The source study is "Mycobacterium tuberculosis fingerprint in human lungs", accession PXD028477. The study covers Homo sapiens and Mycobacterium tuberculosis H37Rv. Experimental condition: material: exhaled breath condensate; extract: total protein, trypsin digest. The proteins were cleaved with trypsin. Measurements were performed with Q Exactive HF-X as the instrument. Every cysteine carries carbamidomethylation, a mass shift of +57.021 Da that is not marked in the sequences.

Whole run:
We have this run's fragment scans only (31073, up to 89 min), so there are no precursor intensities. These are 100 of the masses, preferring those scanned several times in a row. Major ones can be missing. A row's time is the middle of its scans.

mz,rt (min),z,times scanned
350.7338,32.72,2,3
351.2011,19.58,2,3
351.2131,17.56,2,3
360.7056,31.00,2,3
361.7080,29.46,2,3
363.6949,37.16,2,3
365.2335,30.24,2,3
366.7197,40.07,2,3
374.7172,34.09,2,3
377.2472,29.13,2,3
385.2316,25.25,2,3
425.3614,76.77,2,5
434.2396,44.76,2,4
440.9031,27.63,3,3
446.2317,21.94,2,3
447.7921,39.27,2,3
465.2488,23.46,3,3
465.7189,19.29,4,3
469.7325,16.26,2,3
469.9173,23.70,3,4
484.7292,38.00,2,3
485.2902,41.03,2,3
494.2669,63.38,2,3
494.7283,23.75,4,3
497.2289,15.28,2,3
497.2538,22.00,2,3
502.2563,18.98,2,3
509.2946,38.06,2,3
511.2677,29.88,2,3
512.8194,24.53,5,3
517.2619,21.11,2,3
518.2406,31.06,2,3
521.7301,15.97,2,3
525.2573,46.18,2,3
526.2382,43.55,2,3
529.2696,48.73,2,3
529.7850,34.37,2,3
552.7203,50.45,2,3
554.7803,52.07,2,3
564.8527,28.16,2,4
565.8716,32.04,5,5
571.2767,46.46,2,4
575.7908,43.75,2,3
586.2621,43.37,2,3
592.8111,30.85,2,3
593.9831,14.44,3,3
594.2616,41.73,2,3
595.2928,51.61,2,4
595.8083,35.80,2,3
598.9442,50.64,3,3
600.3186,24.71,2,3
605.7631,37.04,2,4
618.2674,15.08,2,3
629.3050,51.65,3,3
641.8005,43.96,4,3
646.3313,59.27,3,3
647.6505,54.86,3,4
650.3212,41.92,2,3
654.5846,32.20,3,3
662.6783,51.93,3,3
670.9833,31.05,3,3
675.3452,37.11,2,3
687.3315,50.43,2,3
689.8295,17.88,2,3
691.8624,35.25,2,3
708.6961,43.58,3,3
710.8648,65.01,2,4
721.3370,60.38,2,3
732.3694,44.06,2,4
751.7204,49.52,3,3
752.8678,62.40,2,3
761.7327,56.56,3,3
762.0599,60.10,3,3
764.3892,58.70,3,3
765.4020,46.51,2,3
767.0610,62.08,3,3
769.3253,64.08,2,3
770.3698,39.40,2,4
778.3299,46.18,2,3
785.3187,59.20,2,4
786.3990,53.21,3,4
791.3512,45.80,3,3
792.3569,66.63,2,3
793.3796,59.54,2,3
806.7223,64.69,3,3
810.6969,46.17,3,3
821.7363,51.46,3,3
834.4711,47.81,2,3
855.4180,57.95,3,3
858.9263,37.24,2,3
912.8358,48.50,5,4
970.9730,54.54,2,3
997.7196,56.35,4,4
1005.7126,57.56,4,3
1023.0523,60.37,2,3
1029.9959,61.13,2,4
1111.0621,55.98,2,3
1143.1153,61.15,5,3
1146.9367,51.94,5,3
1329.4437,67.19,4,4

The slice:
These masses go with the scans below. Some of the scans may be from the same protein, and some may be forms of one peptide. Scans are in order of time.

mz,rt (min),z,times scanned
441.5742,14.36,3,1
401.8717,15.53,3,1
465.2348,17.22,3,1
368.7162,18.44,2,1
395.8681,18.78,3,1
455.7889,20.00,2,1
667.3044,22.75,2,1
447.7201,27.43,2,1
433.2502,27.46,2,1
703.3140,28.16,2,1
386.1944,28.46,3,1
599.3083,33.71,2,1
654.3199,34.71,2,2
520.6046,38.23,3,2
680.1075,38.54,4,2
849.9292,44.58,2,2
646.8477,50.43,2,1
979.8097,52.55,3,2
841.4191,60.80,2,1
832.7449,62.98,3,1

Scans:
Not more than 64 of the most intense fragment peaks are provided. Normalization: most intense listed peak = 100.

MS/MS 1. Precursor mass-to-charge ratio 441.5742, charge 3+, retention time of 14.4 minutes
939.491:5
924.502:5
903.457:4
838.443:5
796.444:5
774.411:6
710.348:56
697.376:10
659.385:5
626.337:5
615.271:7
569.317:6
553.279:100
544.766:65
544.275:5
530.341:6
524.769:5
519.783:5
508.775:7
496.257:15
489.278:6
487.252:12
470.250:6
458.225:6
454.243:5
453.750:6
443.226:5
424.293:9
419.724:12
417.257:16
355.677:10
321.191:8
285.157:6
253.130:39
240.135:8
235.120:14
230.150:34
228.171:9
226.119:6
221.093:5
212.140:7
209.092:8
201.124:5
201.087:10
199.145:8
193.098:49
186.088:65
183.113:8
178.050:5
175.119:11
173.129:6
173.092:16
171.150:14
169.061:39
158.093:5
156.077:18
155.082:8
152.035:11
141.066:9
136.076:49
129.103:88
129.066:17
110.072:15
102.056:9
Hits:
- GQVVTKPGTTTPH - 99%
Protein: Elongation factor Tu (tuf, P9WNN1, Mycobacterium tuberculosis)
Assigned peaks: 186.09 b2, 710.35 y7, 253.13 y2, 169.06 b2-NH3, 156.08 y1, 110.07 Imm-H, 235.12 y2-H2O, 419.72 y8++, 355.68 y7++, 569.32 y11++, 458.23 int(PGTTT), 285.16 b3, 470.25 y9++, 519.78 y10++, 939.49 y9, 838.44 y8, 158.09 a2

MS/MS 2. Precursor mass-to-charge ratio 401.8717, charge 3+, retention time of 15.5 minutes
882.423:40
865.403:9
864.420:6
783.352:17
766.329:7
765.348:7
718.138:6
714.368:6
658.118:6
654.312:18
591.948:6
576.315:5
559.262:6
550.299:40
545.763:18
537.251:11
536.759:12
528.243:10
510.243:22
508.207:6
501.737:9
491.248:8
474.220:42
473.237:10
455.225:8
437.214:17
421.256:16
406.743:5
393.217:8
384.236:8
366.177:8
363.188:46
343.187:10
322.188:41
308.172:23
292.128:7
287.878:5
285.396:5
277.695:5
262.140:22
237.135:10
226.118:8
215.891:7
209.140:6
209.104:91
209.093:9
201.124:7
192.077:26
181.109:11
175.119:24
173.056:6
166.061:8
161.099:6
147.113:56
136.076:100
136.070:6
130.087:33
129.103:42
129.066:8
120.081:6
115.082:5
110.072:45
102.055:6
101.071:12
Hits:
- IAHVEYQTDK - 99%
Protein: Elongation factor Tu (tuf, P9WNN1, Mycobacterium tuberculosis)
Assigned peaks: 136.08 Imm-Y, 209.10 int(AH), 147.11 y1, 363.19 y3, 110.07 Imm-H, 129.10 y1-H2O, 474.22 y4-NH3, 322.19 b3, 882.42 y7, 550.30 b5, 130.09 y1-NH3, 308.17 int(AHV), 510.24 y8++, 262.14 y2, 545.76 y9++, 654.31 y5, 437.21 int(AHVE), 783.35 y6, 421.26 b4, 536.76 y9-H2O++, 101.07 Imm-Q, 181.11 int(AH-CO), 537.25 y9-NH3++, 473.24 y4-H2O, 237.14 int(HV), 865.40 y7-NH3, 366.18 int(HVE), 491.25 y4, 766.33 y6-NH3, 765.35 y6-H2O, 292.13 int(YQ), 209.14 int(HV-CO), 508.21 int(YQTD), 102.06 Imm-E

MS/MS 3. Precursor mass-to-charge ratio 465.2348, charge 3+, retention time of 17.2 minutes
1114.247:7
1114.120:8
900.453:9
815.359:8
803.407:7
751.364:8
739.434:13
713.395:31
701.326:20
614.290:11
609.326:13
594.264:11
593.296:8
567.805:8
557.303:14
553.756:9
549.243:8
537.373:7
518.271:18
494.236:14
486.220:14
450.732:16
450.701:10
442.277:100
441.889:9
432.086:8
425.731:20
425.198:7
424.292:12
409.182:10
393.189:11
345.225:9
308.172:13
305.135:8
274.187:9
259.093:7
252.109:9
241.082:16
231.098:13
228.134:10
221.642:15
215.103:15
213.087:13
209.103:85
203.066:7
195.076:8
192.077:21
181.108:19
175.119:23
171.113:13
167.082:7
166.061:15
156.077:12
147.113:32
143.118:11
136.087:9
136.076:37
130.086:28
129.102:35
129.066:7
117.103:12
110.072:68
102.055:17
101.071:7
Hits:
- AHVDAPGHADYIK - 99%
Protein: Elongation factor Tu (tuf, P9WNN1, Mycobacterium tuberculosis)
Assigned peaks: 209.10 b2, 110.07 Imm-H, 136.08 Imm-Y, 129.10 y1-H2O, 147.11 y1, 130.09 y1-NH3, 181.11 a2, 450.73 y8++, 494.24 b5, 486.22 b10++, 609.33 y5, 308.17 b3, 393.19 b8++, 900.45 y8, 593.30 y11++, 803.41 y7

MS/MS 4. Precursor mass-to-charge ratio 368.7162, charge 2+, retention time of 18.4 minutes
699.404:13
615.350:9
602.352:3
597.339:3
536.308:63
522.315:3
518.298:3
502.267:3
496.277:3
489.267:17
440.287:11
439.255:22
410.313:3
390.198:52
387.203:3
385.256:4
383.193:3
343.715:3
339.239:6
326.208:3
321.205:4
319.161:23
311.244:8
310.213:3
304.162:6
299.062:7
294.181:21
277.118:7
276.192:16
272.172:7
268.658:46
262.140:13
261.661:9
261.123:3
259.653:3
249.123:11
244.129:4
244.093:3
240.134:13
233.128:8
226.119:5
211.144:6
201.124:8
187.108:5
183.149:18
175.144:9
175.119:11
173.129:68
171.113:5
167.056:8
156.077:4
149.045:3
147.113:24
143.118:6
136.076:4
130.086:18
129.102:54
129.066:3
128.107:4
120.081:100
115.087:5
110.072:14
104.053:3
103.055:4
Hits: unknown
Some peaks fit a peptide that may have been co-isolated: FEKPIVAGDK, charge 3, m/z 368.54; its peaks: 147.11 y1, 262.14 y2, 277.12 b2, 319.16 y3, 390.20 y4, 489.27 y5, 502.27 b4, 602.35 y6, 615.35 b5, 699.40 y7

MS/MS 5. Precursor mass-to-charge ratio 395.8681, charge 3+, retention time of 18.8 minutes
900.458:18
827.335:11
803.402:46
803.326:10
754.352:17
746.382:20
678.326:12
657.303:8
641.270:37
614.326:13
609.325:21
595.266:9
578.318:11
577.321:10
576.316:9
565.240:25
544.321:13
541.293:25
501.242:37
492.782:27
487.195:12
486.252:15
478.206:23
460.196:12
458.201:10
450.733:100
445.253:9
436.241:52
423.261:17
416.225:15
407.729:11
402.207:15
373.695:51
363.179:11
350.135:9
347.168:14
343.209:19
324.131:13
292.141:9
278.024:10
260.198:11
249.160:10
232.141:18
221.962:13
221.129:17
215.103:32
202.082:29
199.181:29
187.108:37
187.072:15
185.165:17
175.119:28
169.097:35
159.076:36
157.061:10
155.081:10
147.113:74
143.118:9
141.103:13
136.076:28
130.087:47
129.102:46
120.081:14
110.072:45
Compared with scan 3, this peptide measures about 208.10 Da lighter. The peaks in common include scan 3's y1, y5, y7, y8 and y8++.
Hits:
- VDAPGHADYIK - 99%
Protein: Elongation factor Tu (tuf, P9WNN1, Mycobacterium tuberculosis)
Assigned peaks: 450.73 y8++, 147.11 y1, 373.70 y6++, 130.09 y1-NH3, 129.10 y1-H2O, 803.40 y7, 110.07 Imm-H, 641.27 int(PGHADY), 187.11 a2, 159.08 int(DA-CO), 169.10 int(AP), 215.10 b2, 136.08 Imm-Y, 478.21 int(PGHAD), 609.33 y5, 746.38 y6, 900.46 y8, 423.26 y3, 402.21 y7++, 187.07 int(DA), 486.25 y9++, 324.13 int(HAD), 141.10 int(AP-CO), 487.20 int(HADY), 363.18 int(APGH), 260.20 y2, 155.08 int(PG), 292.14 int(PGH), 350.14 int(ADY)

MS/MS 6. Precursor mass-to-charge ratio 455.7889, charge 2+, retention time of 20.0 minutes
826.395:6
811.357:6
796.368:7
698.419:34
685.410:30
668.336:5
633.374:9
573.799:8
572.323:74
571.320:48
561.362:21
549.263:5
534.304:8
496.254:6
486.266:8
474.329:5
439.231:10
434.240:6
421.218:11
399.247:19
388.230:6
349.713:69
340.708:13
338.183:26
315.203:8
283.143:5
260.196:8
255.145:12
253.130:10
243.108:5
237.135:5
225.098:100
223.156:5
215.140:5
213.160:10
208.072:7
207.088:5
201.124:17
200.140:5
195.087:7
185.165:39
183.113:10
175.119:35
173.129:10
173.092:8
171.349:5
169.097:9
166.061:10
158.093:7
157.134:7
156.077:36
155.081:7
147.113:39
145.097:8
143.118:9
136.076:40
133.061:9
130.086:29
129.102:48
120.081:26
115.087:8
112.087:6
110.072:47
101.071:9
Hits:
- IVHSITIK - 99%
Protein: Uncharacterized protein Rv1260 (Rv1260, P9WM51, Mycobacterium tuberculosis)
Assigned peaks: 349.71 y6++, 129.10 y1-H2O, 110.07 Imm-H, 147.11 y1, 185.17 a2, 698.42 y6, 130.09 y1-NH3, 338.18 int(HSI), 561.36 y5, 399.25 y7++, 340.71 y6-H2O++, 439.23 int(HSIT), 213.16 b2, 633.37 b6-H2O, 260.20 y2, 474.33 y4

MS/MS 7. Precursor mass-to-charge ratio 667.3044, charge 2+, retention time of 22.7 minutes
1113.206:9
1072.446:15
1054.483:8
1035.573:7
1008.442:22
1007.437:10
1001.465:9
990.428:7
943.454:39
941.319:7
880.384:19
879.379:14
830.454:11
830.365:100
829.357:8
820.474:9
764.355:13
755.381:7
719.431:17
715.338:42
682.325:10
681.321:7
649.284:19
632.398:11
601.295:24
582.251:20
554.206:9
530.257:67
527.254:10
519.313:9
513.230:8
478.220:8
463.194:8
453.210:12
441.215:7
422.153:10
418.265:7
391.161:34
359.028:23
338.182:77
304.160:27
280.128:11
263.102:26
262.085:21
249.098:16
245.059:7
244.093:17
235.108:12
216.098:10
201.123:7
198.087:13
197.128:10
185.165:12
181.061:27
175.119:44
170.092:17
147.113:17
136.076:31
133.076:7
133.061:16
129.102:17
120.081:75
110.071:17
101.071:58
Hits:
- FDQIDNAPEER - 99%
Protein: Elongation factor Tu (tuf, P9WNN1, Mycobacterium tuberculosis)
Assigned peaks: 830.37 y7, 120.08 Imm-F, 530.26 y4, 101.07 Imm-Q, 175.12 y1, 715.34 y6, 943.45 y8, 391.16 b3, 304.16 y2, 263.10 b2, 601.30 y5, 244.09 int(DQ), 235.11 a2, 527.25 y9-H2O++, 216.10 int(DQ-CO), 513.23 y4-NH3, 1054.48 y9-NH3

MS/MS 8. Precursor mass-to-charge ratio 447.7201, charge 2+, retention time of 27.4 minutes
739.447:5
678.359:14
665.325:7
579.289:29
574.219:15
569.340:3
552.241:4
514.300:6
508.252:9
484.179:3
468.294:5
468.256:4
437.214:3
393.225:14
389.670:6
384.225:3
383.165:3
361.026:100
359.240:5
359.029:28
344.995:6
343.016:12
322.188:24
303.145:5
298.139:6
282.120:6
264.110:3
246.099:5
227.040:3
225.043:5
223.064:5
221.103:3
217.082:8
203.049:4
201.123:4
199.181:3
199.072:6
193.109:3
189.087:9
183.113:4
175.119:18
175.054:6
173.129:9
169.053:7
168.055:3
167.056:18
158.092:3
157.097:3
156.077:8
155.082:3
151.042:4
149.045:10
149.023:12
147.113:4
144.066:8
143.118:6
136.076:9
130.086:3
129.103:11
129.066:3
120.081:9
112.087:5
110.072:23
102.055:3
Hits:
- DTVADFAR - 99%
Protein: Possible acyl-CoA dehydrogenase FadE19 (MMGC) (fadE19, I6Y0W5, Mycobacterium tuberculosis)
Assigned peaks: 579.29 y5, 175.12 y1, 393.23 y3, 678.36 y6, 120.08 Imm-F, 508.25 y4, 189.09 a2, 217.08 b2, 298.14 b3-H2O, 199.07 b2-H2O, 112.09 Imm-R-NH3, 158.09 y1-NH3

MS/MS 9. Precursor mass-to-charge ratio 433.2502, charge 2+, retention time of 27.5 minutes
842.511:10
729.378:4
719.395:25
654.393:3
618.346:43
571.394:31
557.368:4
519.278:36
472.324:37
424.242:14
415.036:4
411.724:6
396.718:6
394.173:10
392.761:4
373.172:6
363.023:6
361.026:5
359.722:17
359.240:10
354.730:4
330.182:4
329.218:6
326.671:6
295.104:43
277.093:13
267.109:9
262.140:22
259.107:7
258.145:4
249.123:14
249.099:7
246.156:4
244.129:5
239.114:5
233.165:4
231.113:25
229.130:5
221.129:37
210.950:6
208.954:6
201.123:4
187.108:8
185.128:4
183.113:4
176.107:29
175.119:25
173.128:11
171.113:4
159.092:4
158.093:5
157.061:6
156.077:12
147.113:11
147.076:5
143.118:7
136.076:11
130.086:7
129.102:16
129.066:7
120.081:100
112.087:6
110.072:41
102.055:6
Hits:
- [+27.9949]-EHVLLAR - 85%
Protein: Elongation factor Tu (tuf, P9WNN1, Mycobacterium tuberculosis)
Assigned peaks: 295.10 b2, 110.07 Imm-H, 472.32 y4, 571.39 y5, 175.12 y1, 424.24 prec-H2O++, 277.09 b2-H2O, 359.24 y3, 394.17 b3, 267.11 a2, 102.06 Imm-E, 112.09 Imm-R-NH3, 229.13 y2-NH3, 158.09 y1-NH3, 246.16 y2, 354.73 y6++

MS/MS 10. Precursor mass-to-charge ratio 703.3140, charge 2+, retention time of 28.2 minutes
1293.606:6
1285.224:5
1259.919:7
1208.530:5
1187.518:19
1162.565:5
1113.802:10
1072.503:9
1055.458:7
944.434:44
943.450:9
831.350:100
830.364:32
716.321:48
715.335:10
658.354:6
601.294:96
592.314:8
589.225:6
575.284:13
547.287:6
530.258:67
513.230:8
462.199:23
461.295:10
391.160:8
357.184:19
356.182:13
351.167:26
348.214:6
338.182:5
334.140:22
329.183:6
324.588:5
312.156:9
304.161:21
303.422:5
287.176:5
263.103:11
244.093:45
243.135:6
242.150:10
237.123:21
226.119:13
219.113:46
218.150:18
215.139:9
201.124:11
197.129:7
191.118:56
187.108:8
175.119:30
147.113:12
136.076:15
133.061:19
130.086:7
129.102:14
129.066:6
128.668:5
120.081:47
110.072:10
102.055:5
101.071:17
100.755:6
Compared with scan 7, this peptide measures about 72.02 Da heavier. Recurring here: scan 7's y1, y2, y4 and y5.
Hits:
- AFDQIDN[+0.9840]APEER - 99%
Protein: Elongation factor Tu (tuf, P9WNN1, Mycobacterium tuberculosis)
Assigned peaks: 831.35 y7, 601.29 y5, 530.26 y4, 191.12 a2, 716.32 y6, 120.08 Imm-F, 219.11 b2, 244.09 int(DQ), 944.43 y8, 175.12 y1, 462.20 b4, 334.14 b3, 304.16 y2, 1187.52 y10, 101.07 Imm-Q, 575.28 b5, 263.10 int(FD), 242.15 int(QI), 513.23 y4-NH3, 391.16 int(FDQ), 1055.46 y9-NH3, 547.29 a5, 102.06 Imm-E

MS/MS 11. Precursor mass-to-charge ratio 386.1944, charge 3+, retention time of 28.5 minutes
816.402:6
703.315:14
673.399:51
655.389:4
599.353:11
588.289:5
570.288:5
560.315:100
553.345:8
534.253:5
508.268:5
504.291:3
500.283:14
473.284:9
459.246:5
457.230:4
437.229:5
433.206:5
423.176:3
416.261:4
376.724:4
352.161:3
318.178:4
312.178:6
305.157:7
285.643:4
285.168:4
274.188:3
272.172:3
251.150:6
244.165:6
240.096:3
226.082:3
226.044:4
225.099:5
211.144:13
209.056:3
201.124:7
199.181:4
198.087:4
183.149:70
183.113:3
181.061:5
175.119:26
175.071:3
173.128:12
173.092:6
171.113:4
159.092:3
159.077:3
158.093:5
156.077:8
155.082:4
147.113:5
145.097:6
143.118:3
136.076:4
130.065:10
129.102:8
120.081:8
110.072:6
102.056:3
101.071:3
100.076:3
Hits:
- QNPLDEFHR via the M+1 peak - 90%
Protein: Protein translocase subunit SecA 2 (secA2, P9WGP3, Mycobacterium tuberculosis)
Assigned peaks: 175.12 y1, 703.32 y5, 120.08 Imm-F, 305.16 y7+++, 312.18 y2, 110.07 Imm-H, 816.40 y6, 225.10 b2-H2O, 459.25 y3, 588.29 y4, 158.09 y1-NH3, 457.23 y7++, 285.64 y4-H2O++, 101.07 a1, 352.16 y5++, 226.08 b2-NH3, 102.06 Imm-E

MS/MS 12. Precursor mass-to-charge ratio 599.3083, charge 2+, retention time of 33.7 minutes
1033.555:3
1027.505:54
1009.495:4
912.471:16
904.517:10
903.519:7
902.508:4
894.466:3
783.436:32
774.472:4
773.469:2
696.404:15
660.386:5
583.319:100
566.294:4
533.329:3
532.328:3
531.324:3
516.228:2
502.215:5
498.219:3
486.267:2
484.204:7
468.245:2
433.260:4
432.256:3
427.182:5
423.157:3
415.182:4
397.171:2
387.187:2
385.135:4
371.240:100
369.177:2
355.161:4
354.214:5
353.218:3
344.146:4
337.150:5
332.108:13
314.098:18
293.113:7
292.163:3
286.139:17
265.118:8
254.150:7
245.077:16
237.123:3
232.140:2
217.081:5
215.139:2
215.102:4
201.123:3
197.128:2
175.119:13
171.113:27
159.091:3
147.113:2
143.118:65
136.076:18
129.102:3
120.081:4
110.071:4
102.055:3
Hits:
- AVDESIPDPVR - 99%
Protein: Elongation factor Tu (tuf, P9WNN1, Mycobacterium tuberculosis)
Assigned peaks: 371.24 y3, 583.32 y5, 143.12 a2, 1027.51 y9, 783.44 y7, 171.11 b2, 314.10 int(DES-H2O), 286.14 b3, 245.08 int(DE), 912.47 y8, 696.40 y6, 175.12 y1, 332.11 int(DES), 484.20 b5-H2O, 217.08 int(ES), 502.22 b5, 354.21 y3-NH3, 566.29 y5-NH3, 344.15 int(VDE), 215.10 int(VD), 415.18 b4, 1009.50 y9-H2O, 292.16 y5++, 201.12 int(SI), 102.06 Imm-E, 894.47 y8-H2O, 387.19 a4, 486.27 y4, 197.13 int(PV), 397.17 b4-H2O

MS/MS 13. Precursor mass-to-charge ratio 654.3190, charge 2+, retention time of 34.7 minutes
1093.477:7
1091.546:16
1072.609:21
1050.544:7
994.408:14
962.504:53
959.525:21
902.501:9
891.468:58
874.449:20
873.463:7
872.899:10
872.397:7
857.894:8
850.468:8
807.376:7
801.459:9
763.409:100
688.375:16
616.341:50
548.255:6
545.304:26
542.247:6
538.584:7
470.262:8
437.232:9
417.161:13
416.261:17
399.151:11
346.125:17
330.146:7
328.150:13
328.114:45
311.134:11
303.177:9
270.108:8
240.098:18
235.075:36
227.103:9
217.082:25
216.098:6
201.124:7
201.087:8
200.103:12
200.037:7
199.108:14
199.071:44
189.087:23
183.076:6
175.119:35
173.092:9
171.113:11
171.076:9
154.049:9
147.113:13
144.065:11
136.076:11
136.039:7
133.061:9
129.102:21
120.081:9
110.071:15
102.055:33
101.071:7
Hits:
- DTEAQFAELQR - 90%
Protein: Uncharacterized protein Rv1260 (Rv1260, P9WM51, Mycobacterium tuberculosis)
Assigned peaks: 763.41 y6, 891.47 y7, 962.50 y8, 616.34 y5, 328.11 b3-H2O, 199.07 b2-H2O, 175.12 y1, 102.06 Imm-E, 545.30 y4, 217.08 b2, 189.09 a2, 874.45 y7-NH3, 346.13 b3, 416.26 y3, 1091.55 y9, 417.16 b4, 200.10 int(AQ), 399.15 b4-H2O, 437.23 y7-H2O++, 120.08 Imm-F, 303.18 y2, 173.09 int(EA-CO), 201.09 int(EA), 873.46 y7-H2O, 101.07 Imm-Q, 183.08 int(EA-H2O)

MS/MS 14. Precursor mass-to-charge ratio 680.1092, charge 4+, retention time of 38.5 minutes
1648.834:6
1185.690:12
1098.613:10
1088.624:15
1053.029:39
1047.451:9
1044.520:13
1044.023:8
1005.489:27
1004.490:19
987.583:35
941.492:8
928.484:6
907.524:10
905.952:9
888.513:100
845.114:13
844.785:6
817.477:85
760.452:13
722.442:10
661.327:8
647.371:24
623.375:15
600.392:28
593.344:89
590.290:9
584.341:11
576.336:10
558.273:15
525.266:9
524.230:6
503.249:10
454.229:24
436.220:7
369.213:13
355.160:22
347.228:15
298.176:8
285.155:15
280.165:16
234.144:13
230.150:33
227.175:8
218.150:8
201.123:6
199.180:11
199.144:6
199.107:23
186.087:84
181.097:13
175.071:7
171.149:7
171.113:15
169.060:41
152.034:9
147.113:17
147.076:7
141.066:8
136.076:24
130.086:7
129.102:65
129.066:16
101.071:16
Relative to scan 1, this peptide measures about 1394.71 Da heavier. Recurring here: scan 1's b2 and b3. Moved by the same mass, divided by the ion's charge: scan 1's y7++ to 1053.03 (y19++ here).
Hits:
- GQVVTKPGTTTPHTEFEGQVYILSK - 90%
Protein: Elongation factor Tu (tuf, P9WNN1, Mycobacterium tuberculosis)
Assigned peaks: 186.09 b2, 129.10 y1-H2O, 169.06 b2-NH3, 1053.03 y19++, 136.08 Imm-Y, 147.11 y1, 101.07 Imm-Q, 285.16 b3, 347.23 y3, 623.38 y5, 1044.52 y19-NH3++, 845.11 y23+++ isotope, 234.14 y2, 907.52 y8, 722.44 y6, 905.95 b17++, 1044.02 y19-H2O++, 130.09 y1-NH3, 844.79 y23+++

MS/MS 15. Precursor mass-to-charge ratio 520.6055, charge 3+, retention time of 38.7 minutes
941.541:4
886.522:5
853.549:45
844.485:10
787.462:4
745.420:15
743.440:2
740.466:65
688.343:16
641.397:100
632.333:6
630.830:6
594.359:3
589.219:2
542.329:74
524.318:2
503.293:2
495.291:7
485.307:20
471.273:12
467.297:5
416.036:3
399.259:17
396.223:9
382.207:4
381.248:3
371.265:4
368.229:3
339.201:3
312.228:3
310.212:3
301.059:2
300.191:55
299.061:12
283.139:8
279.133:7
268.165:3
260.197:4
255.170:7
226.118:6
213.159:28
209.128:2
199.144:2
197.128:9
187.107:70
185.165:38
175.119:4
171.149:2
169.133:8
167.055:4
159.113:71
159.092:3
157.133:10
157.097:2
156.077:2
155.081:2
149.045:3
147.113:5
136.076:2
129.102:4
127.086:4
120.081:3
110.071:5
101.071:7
Hits:
- ALDSDRN[+0.9840]GLTEVLR - 25%
Protein: 2-oxoglutarate oxidoreductase subunit KorB (korB, O53181, Mycobacterium tuberculosis), if the peptide is right
Assigned peaks: 688.34 y12++, 157.13 a2, 630.83 y11++, 175.12 y1, 787.46 y7

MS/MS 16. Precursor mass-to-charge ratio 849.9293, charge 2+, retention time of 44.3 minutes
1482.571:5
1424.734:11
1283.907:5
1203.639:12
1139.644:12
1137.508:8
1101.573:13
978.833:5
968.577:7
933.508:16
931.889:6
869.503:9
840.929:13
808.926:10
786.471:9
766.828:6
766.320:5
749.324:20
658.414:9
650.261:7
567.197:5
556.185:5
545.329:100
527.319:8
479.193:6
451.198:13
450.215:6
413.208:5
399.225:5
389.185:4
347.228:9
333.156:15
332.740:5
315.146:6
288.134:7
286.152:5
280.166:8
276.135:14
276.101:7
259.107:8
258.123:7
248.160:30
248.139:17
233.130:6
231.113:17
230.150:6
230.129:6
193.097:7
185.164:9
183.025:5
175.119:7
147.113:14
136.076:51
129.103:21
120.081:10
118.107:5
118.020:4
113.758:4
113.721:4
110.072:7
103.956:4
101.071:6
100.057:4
Hits:
- QFGYGNVM[+15.9949]QIPTVTK - 99%
Protein: Large ribosomal subunit protein uL5 (rplE, P9WH83, Mycobacterium tuberculosis)
Assigned peaks: 545.33 y5, 136.08 Imm-Y, 248.16 y2, 129.10 y1-H2O, 749.32 b7-NH3, 248.14 a2, 933.51 y8, 333.16 b3, 147.11 y1, 276.14 b2, 840.93 prec-H2O++, 1139.64 y11-CH4SO, 1203.64 y11, 120.08 Imm-F, 347.23 y3, 658.41 y6, 869.50 y8-CH4SO, 786.47 y7, 1137.51 b10-NH3, 259.11 b2-NH3, 527.32 y5-H2O, 258.12 b2-H2O, 968.58 y9-CH4SO, 650.26 b6-NH3, 276.10 int(M[+15.9949]Q), 479.19 b4-NH3, 315.15 b3-H2O, 230.15 y2-H2O, 101.07 a1, 399.23 int(PTVT), 389.19 int(M[+15.9949]QI)

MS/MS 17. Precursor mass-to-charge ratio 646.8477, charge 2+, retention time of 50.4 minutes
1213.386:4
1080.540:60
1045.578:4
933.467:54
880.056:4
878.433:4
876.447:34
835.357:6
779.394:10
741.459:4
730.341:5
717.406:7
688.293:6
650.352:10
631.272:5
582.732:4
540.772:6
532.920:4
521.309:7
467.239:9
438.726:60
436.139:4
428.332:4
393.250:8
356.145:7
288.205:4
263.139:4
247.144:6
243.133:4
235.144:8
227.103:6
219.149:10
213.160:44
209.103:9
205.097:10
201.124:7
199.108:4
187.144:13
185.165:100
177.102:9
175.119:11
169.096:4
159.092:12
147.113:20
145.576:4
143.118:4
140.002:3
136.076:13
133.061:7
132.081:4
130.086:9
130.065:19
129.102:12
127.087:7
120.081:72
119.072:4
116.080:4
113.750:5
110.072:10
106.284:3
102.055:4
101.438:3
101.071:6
Hits:
- LVFGPEEQFVK - 99%
Protein: Uncharacterized protein Rv1260 (Rv1260, P9WM51, Mycobacterium tuberculosis)
Assigned peaks: 185.17 a2, 120.08 Imm-F, 1080.54 y9, 438.73 y7++, 933.47 y8, 213.16 b2, 876.45 y7, 147.11 y1, 129.10 y1-H2O, 779.39 y6, 205.10 int(FG), 650.35 y5, 219.15 int(VF-CO), 130.09 y1-NH3, 177.10 int(FG-CO), 467.24 y8++, 393.25 y3, 521.31 y4, 356.15 int(PEE), 227.10 int(PE), 540.77 y9++, 101.07 Imm-Q, 247.14 int(VF), 631.27 int(PEEQF), 730.34 int(PEEQFV), 199.11 int(PE-CO), 102.06 Imm-E

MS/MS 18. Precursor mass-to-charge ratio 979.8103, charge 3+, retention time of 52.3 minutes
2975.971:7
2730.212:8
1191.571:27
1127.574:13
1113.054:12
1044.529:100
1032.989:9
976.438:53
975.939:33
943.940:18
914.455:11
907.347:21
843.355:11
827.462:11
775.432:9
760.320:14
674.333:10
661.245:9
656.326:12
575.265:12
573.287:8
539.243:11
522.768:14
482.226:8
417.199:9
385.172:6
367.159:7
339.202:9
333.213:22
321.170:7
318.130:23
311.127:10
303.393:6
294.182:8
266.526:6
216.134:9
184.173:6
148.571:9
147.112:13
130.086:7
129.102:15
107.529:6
Hits:
- TTDVTGVVTLPEGTEM[+15.9949]VM[+15.9949]PGDNTNISVK - 90%
Protein: Elongation factor Tu (tuf, P9WNN1, Mycobacterium tuberculosis)
Assigned peaks: 1044.53 y10, 976.44 y18++ isotope, 975.94 y18++, 1191.57 y11, 318.13 b3, 333.21 y3, 943.94 y18-CH4SO++, 129.10 y1-H2O, 522.77 y10++, 147.11 y1, 575.27 b6, 656.33 b7-H2O, 674.33 b7, 661.25 int(PEGTEM[+15.9949]), 775.43 y7, 417.20 b4, 130.09 y1-NH3, 385.17 int(PEGT)

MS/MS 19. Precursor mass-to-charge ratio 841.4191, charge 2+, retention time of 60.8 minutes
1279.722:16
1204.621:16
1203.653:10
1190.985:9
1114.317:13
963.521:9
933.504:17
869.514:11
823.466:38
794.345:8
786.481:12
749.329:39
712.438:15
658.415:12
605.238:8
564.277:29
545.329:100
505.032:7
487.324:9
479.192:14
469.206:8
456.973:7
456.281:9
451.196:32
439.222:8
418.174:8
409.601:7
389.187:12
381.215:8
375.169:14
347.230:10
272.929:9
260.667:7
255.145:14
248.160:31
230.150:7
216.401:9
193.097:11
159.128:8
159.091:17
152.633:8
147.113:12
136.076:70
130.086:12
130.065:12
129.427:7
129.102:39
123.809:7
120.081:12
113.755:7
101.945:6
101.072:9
Compared with scan 16, the neutral mass is about 17.02 Da lighter. Shared peaks include scan 16's y1, y2, y3, y5, y6, y7, y8 and y11.
Hits:
- [-17.0265]-QFGYGNVM[+15.9949]QIPTVTK - 99%
Protein: Large ribosomal subunit protein uL5 (rplE, P9WH83, Mycobacterium tuberculosis)
Assigned peaks: 545.33 y5, 136.08 Imm-Y, 749.33 b7, 129.10 y1-H2O, 451.20 a4, 248.16 y2, 933.50 y8, 479.19 b4, 375.17 int(VM[+15.9949]Q), 120.08 Imm-F, 389.19 int(M[+15.9949]QI), 147.11 y1, 130.09 y1-NH3, 658.42 y6, 786.48 y7, 869.51 y8-CH4SO, 1203.65 y11, 347.23 y3, 101.07 Imm-Q, 418.17 int(GNVM[+15.9949]), 230.15 y2-H2O

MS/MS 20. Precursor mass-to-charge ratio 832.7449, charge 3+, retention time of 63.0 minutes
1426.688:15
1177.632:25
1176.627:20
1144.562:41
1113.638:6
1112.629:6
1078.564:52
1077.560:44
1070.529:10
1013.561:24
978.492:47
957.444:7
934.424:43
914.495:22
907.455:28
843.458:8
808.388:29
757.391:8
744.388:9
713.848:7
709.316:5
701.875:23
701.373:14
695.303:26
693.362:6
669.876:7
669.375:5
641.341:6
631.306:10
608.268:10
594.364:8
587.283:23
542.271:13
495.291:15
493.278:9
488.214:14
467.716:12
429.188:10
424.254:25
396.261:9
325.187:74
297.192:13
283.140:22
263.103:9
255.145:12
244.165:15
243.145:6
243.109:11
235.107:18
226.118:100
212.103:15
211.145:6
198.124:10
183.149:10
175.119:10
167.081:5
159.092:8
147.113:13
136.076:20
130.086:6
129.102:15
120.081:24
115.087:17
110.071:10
Hits:
- NQWLVSDNIPGGAPIPQEEFER - 99%
Protein: Uncharacterized protein Rv1260 (Rv1260, P9WM51, Mycobacterium tuberculosis)
Assigned peaks: 226.12 y3++, 325.19 int(NIP), 934.42 y7, 1144.56 y9, 120.08 Imm-F, 283.14 int(PGGA), 212.10 int(PGG), 1426.69 y13, 542.27 b4, 467.72 y7++, 243.11 b2, 175.12 y1, 1070.53 b9, 429.19 b3, 493.28 int(PGGAPI), 159.09 Imm-W, 713.85 y13++, 957.44 b8, 641.34 b5, 709.32 y5
Likely also present: DFPQVVAVISNM[+15.9949]AEK, charge 2, m/z 832.42; its peaks: 147.11 y1, 263.10 b2, 488.21 b4, 587.28 b5, 608.27 y5, 695.30 y6, 757.39 b7, 808.39 y7, 907.46 y8, 978.49 y9, 1077.56 y10, 1176.63 y11

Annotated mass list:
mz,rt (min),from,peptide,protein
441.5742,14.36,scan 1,GQVVTKPGTTTPH,tuf
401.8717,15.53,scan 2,IAHVEYQTDK,tuf
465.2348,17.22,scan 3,AHVDAPGHADYIK,tuf
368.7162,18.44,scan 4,no label,-
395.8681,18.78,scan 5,VDAPGHADYIK,tuf
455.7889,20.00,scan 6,IVHSITIK,Rv1260
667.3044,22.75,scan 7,FDQIDNAPEER,tuf
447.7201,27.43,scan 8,DTVADFAR,fadE19
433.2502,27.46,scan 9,[+27.9949]-EHVLLAR,tuf
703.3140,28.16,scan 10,AFDQIDN[+0.9840]APEER,tuf
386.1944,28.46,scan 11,QNPLDEFHR via the M+1 peak,secA2
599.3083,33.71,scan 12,AVDESIPDPVR,tuf
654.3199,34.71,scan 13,DTEAQFAELQR,Rv1260
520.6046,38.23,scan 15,ALDSDRN[+0.9840]GLTEVLR (only a guess),"korB, if the peptide is right"
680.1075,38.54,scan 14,GQVVTKPGTTTPHTEFEGQVYILSK,tuf
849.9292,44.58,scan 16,QFGYGNVM[+15.9949]QIPTVTK,rplE
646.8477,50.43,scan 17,LVFGPEEQFVK,Rv1260
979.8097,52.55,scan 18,TTDVTGVVTLPEGTEM[+15.9949]VM[+15.9949]PGDNTNISVK,tuf
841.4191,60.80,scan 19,[-17.0265]-QFGYGNVM[+15.9949]QIPTVTK,rplE
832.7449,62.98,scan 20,NQWLVSDNIPGGAPIPQEEFER,Rv1260

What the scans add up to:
- Scans 1, 2, 3, 5, 7, 9, 10, 12, 14 and 18: 10 peptides of Elongation factor Tu (tuf, P9WNN1, Mycobacterium tuberculosis). These scans cover residues 48-59, 67-76, 80-92, 120-126, 196-206, 292-316 and 337-364 of its 396 residues.
- Scans 6, 13, 17 and 20: 4 peptides of Uncharacterized protein Rv1260 (Rv1260, P9WM51, Mycobacterium tuberculosis). These scans cover residues 165-175, 234-244 and 341-370 of its 372 residues.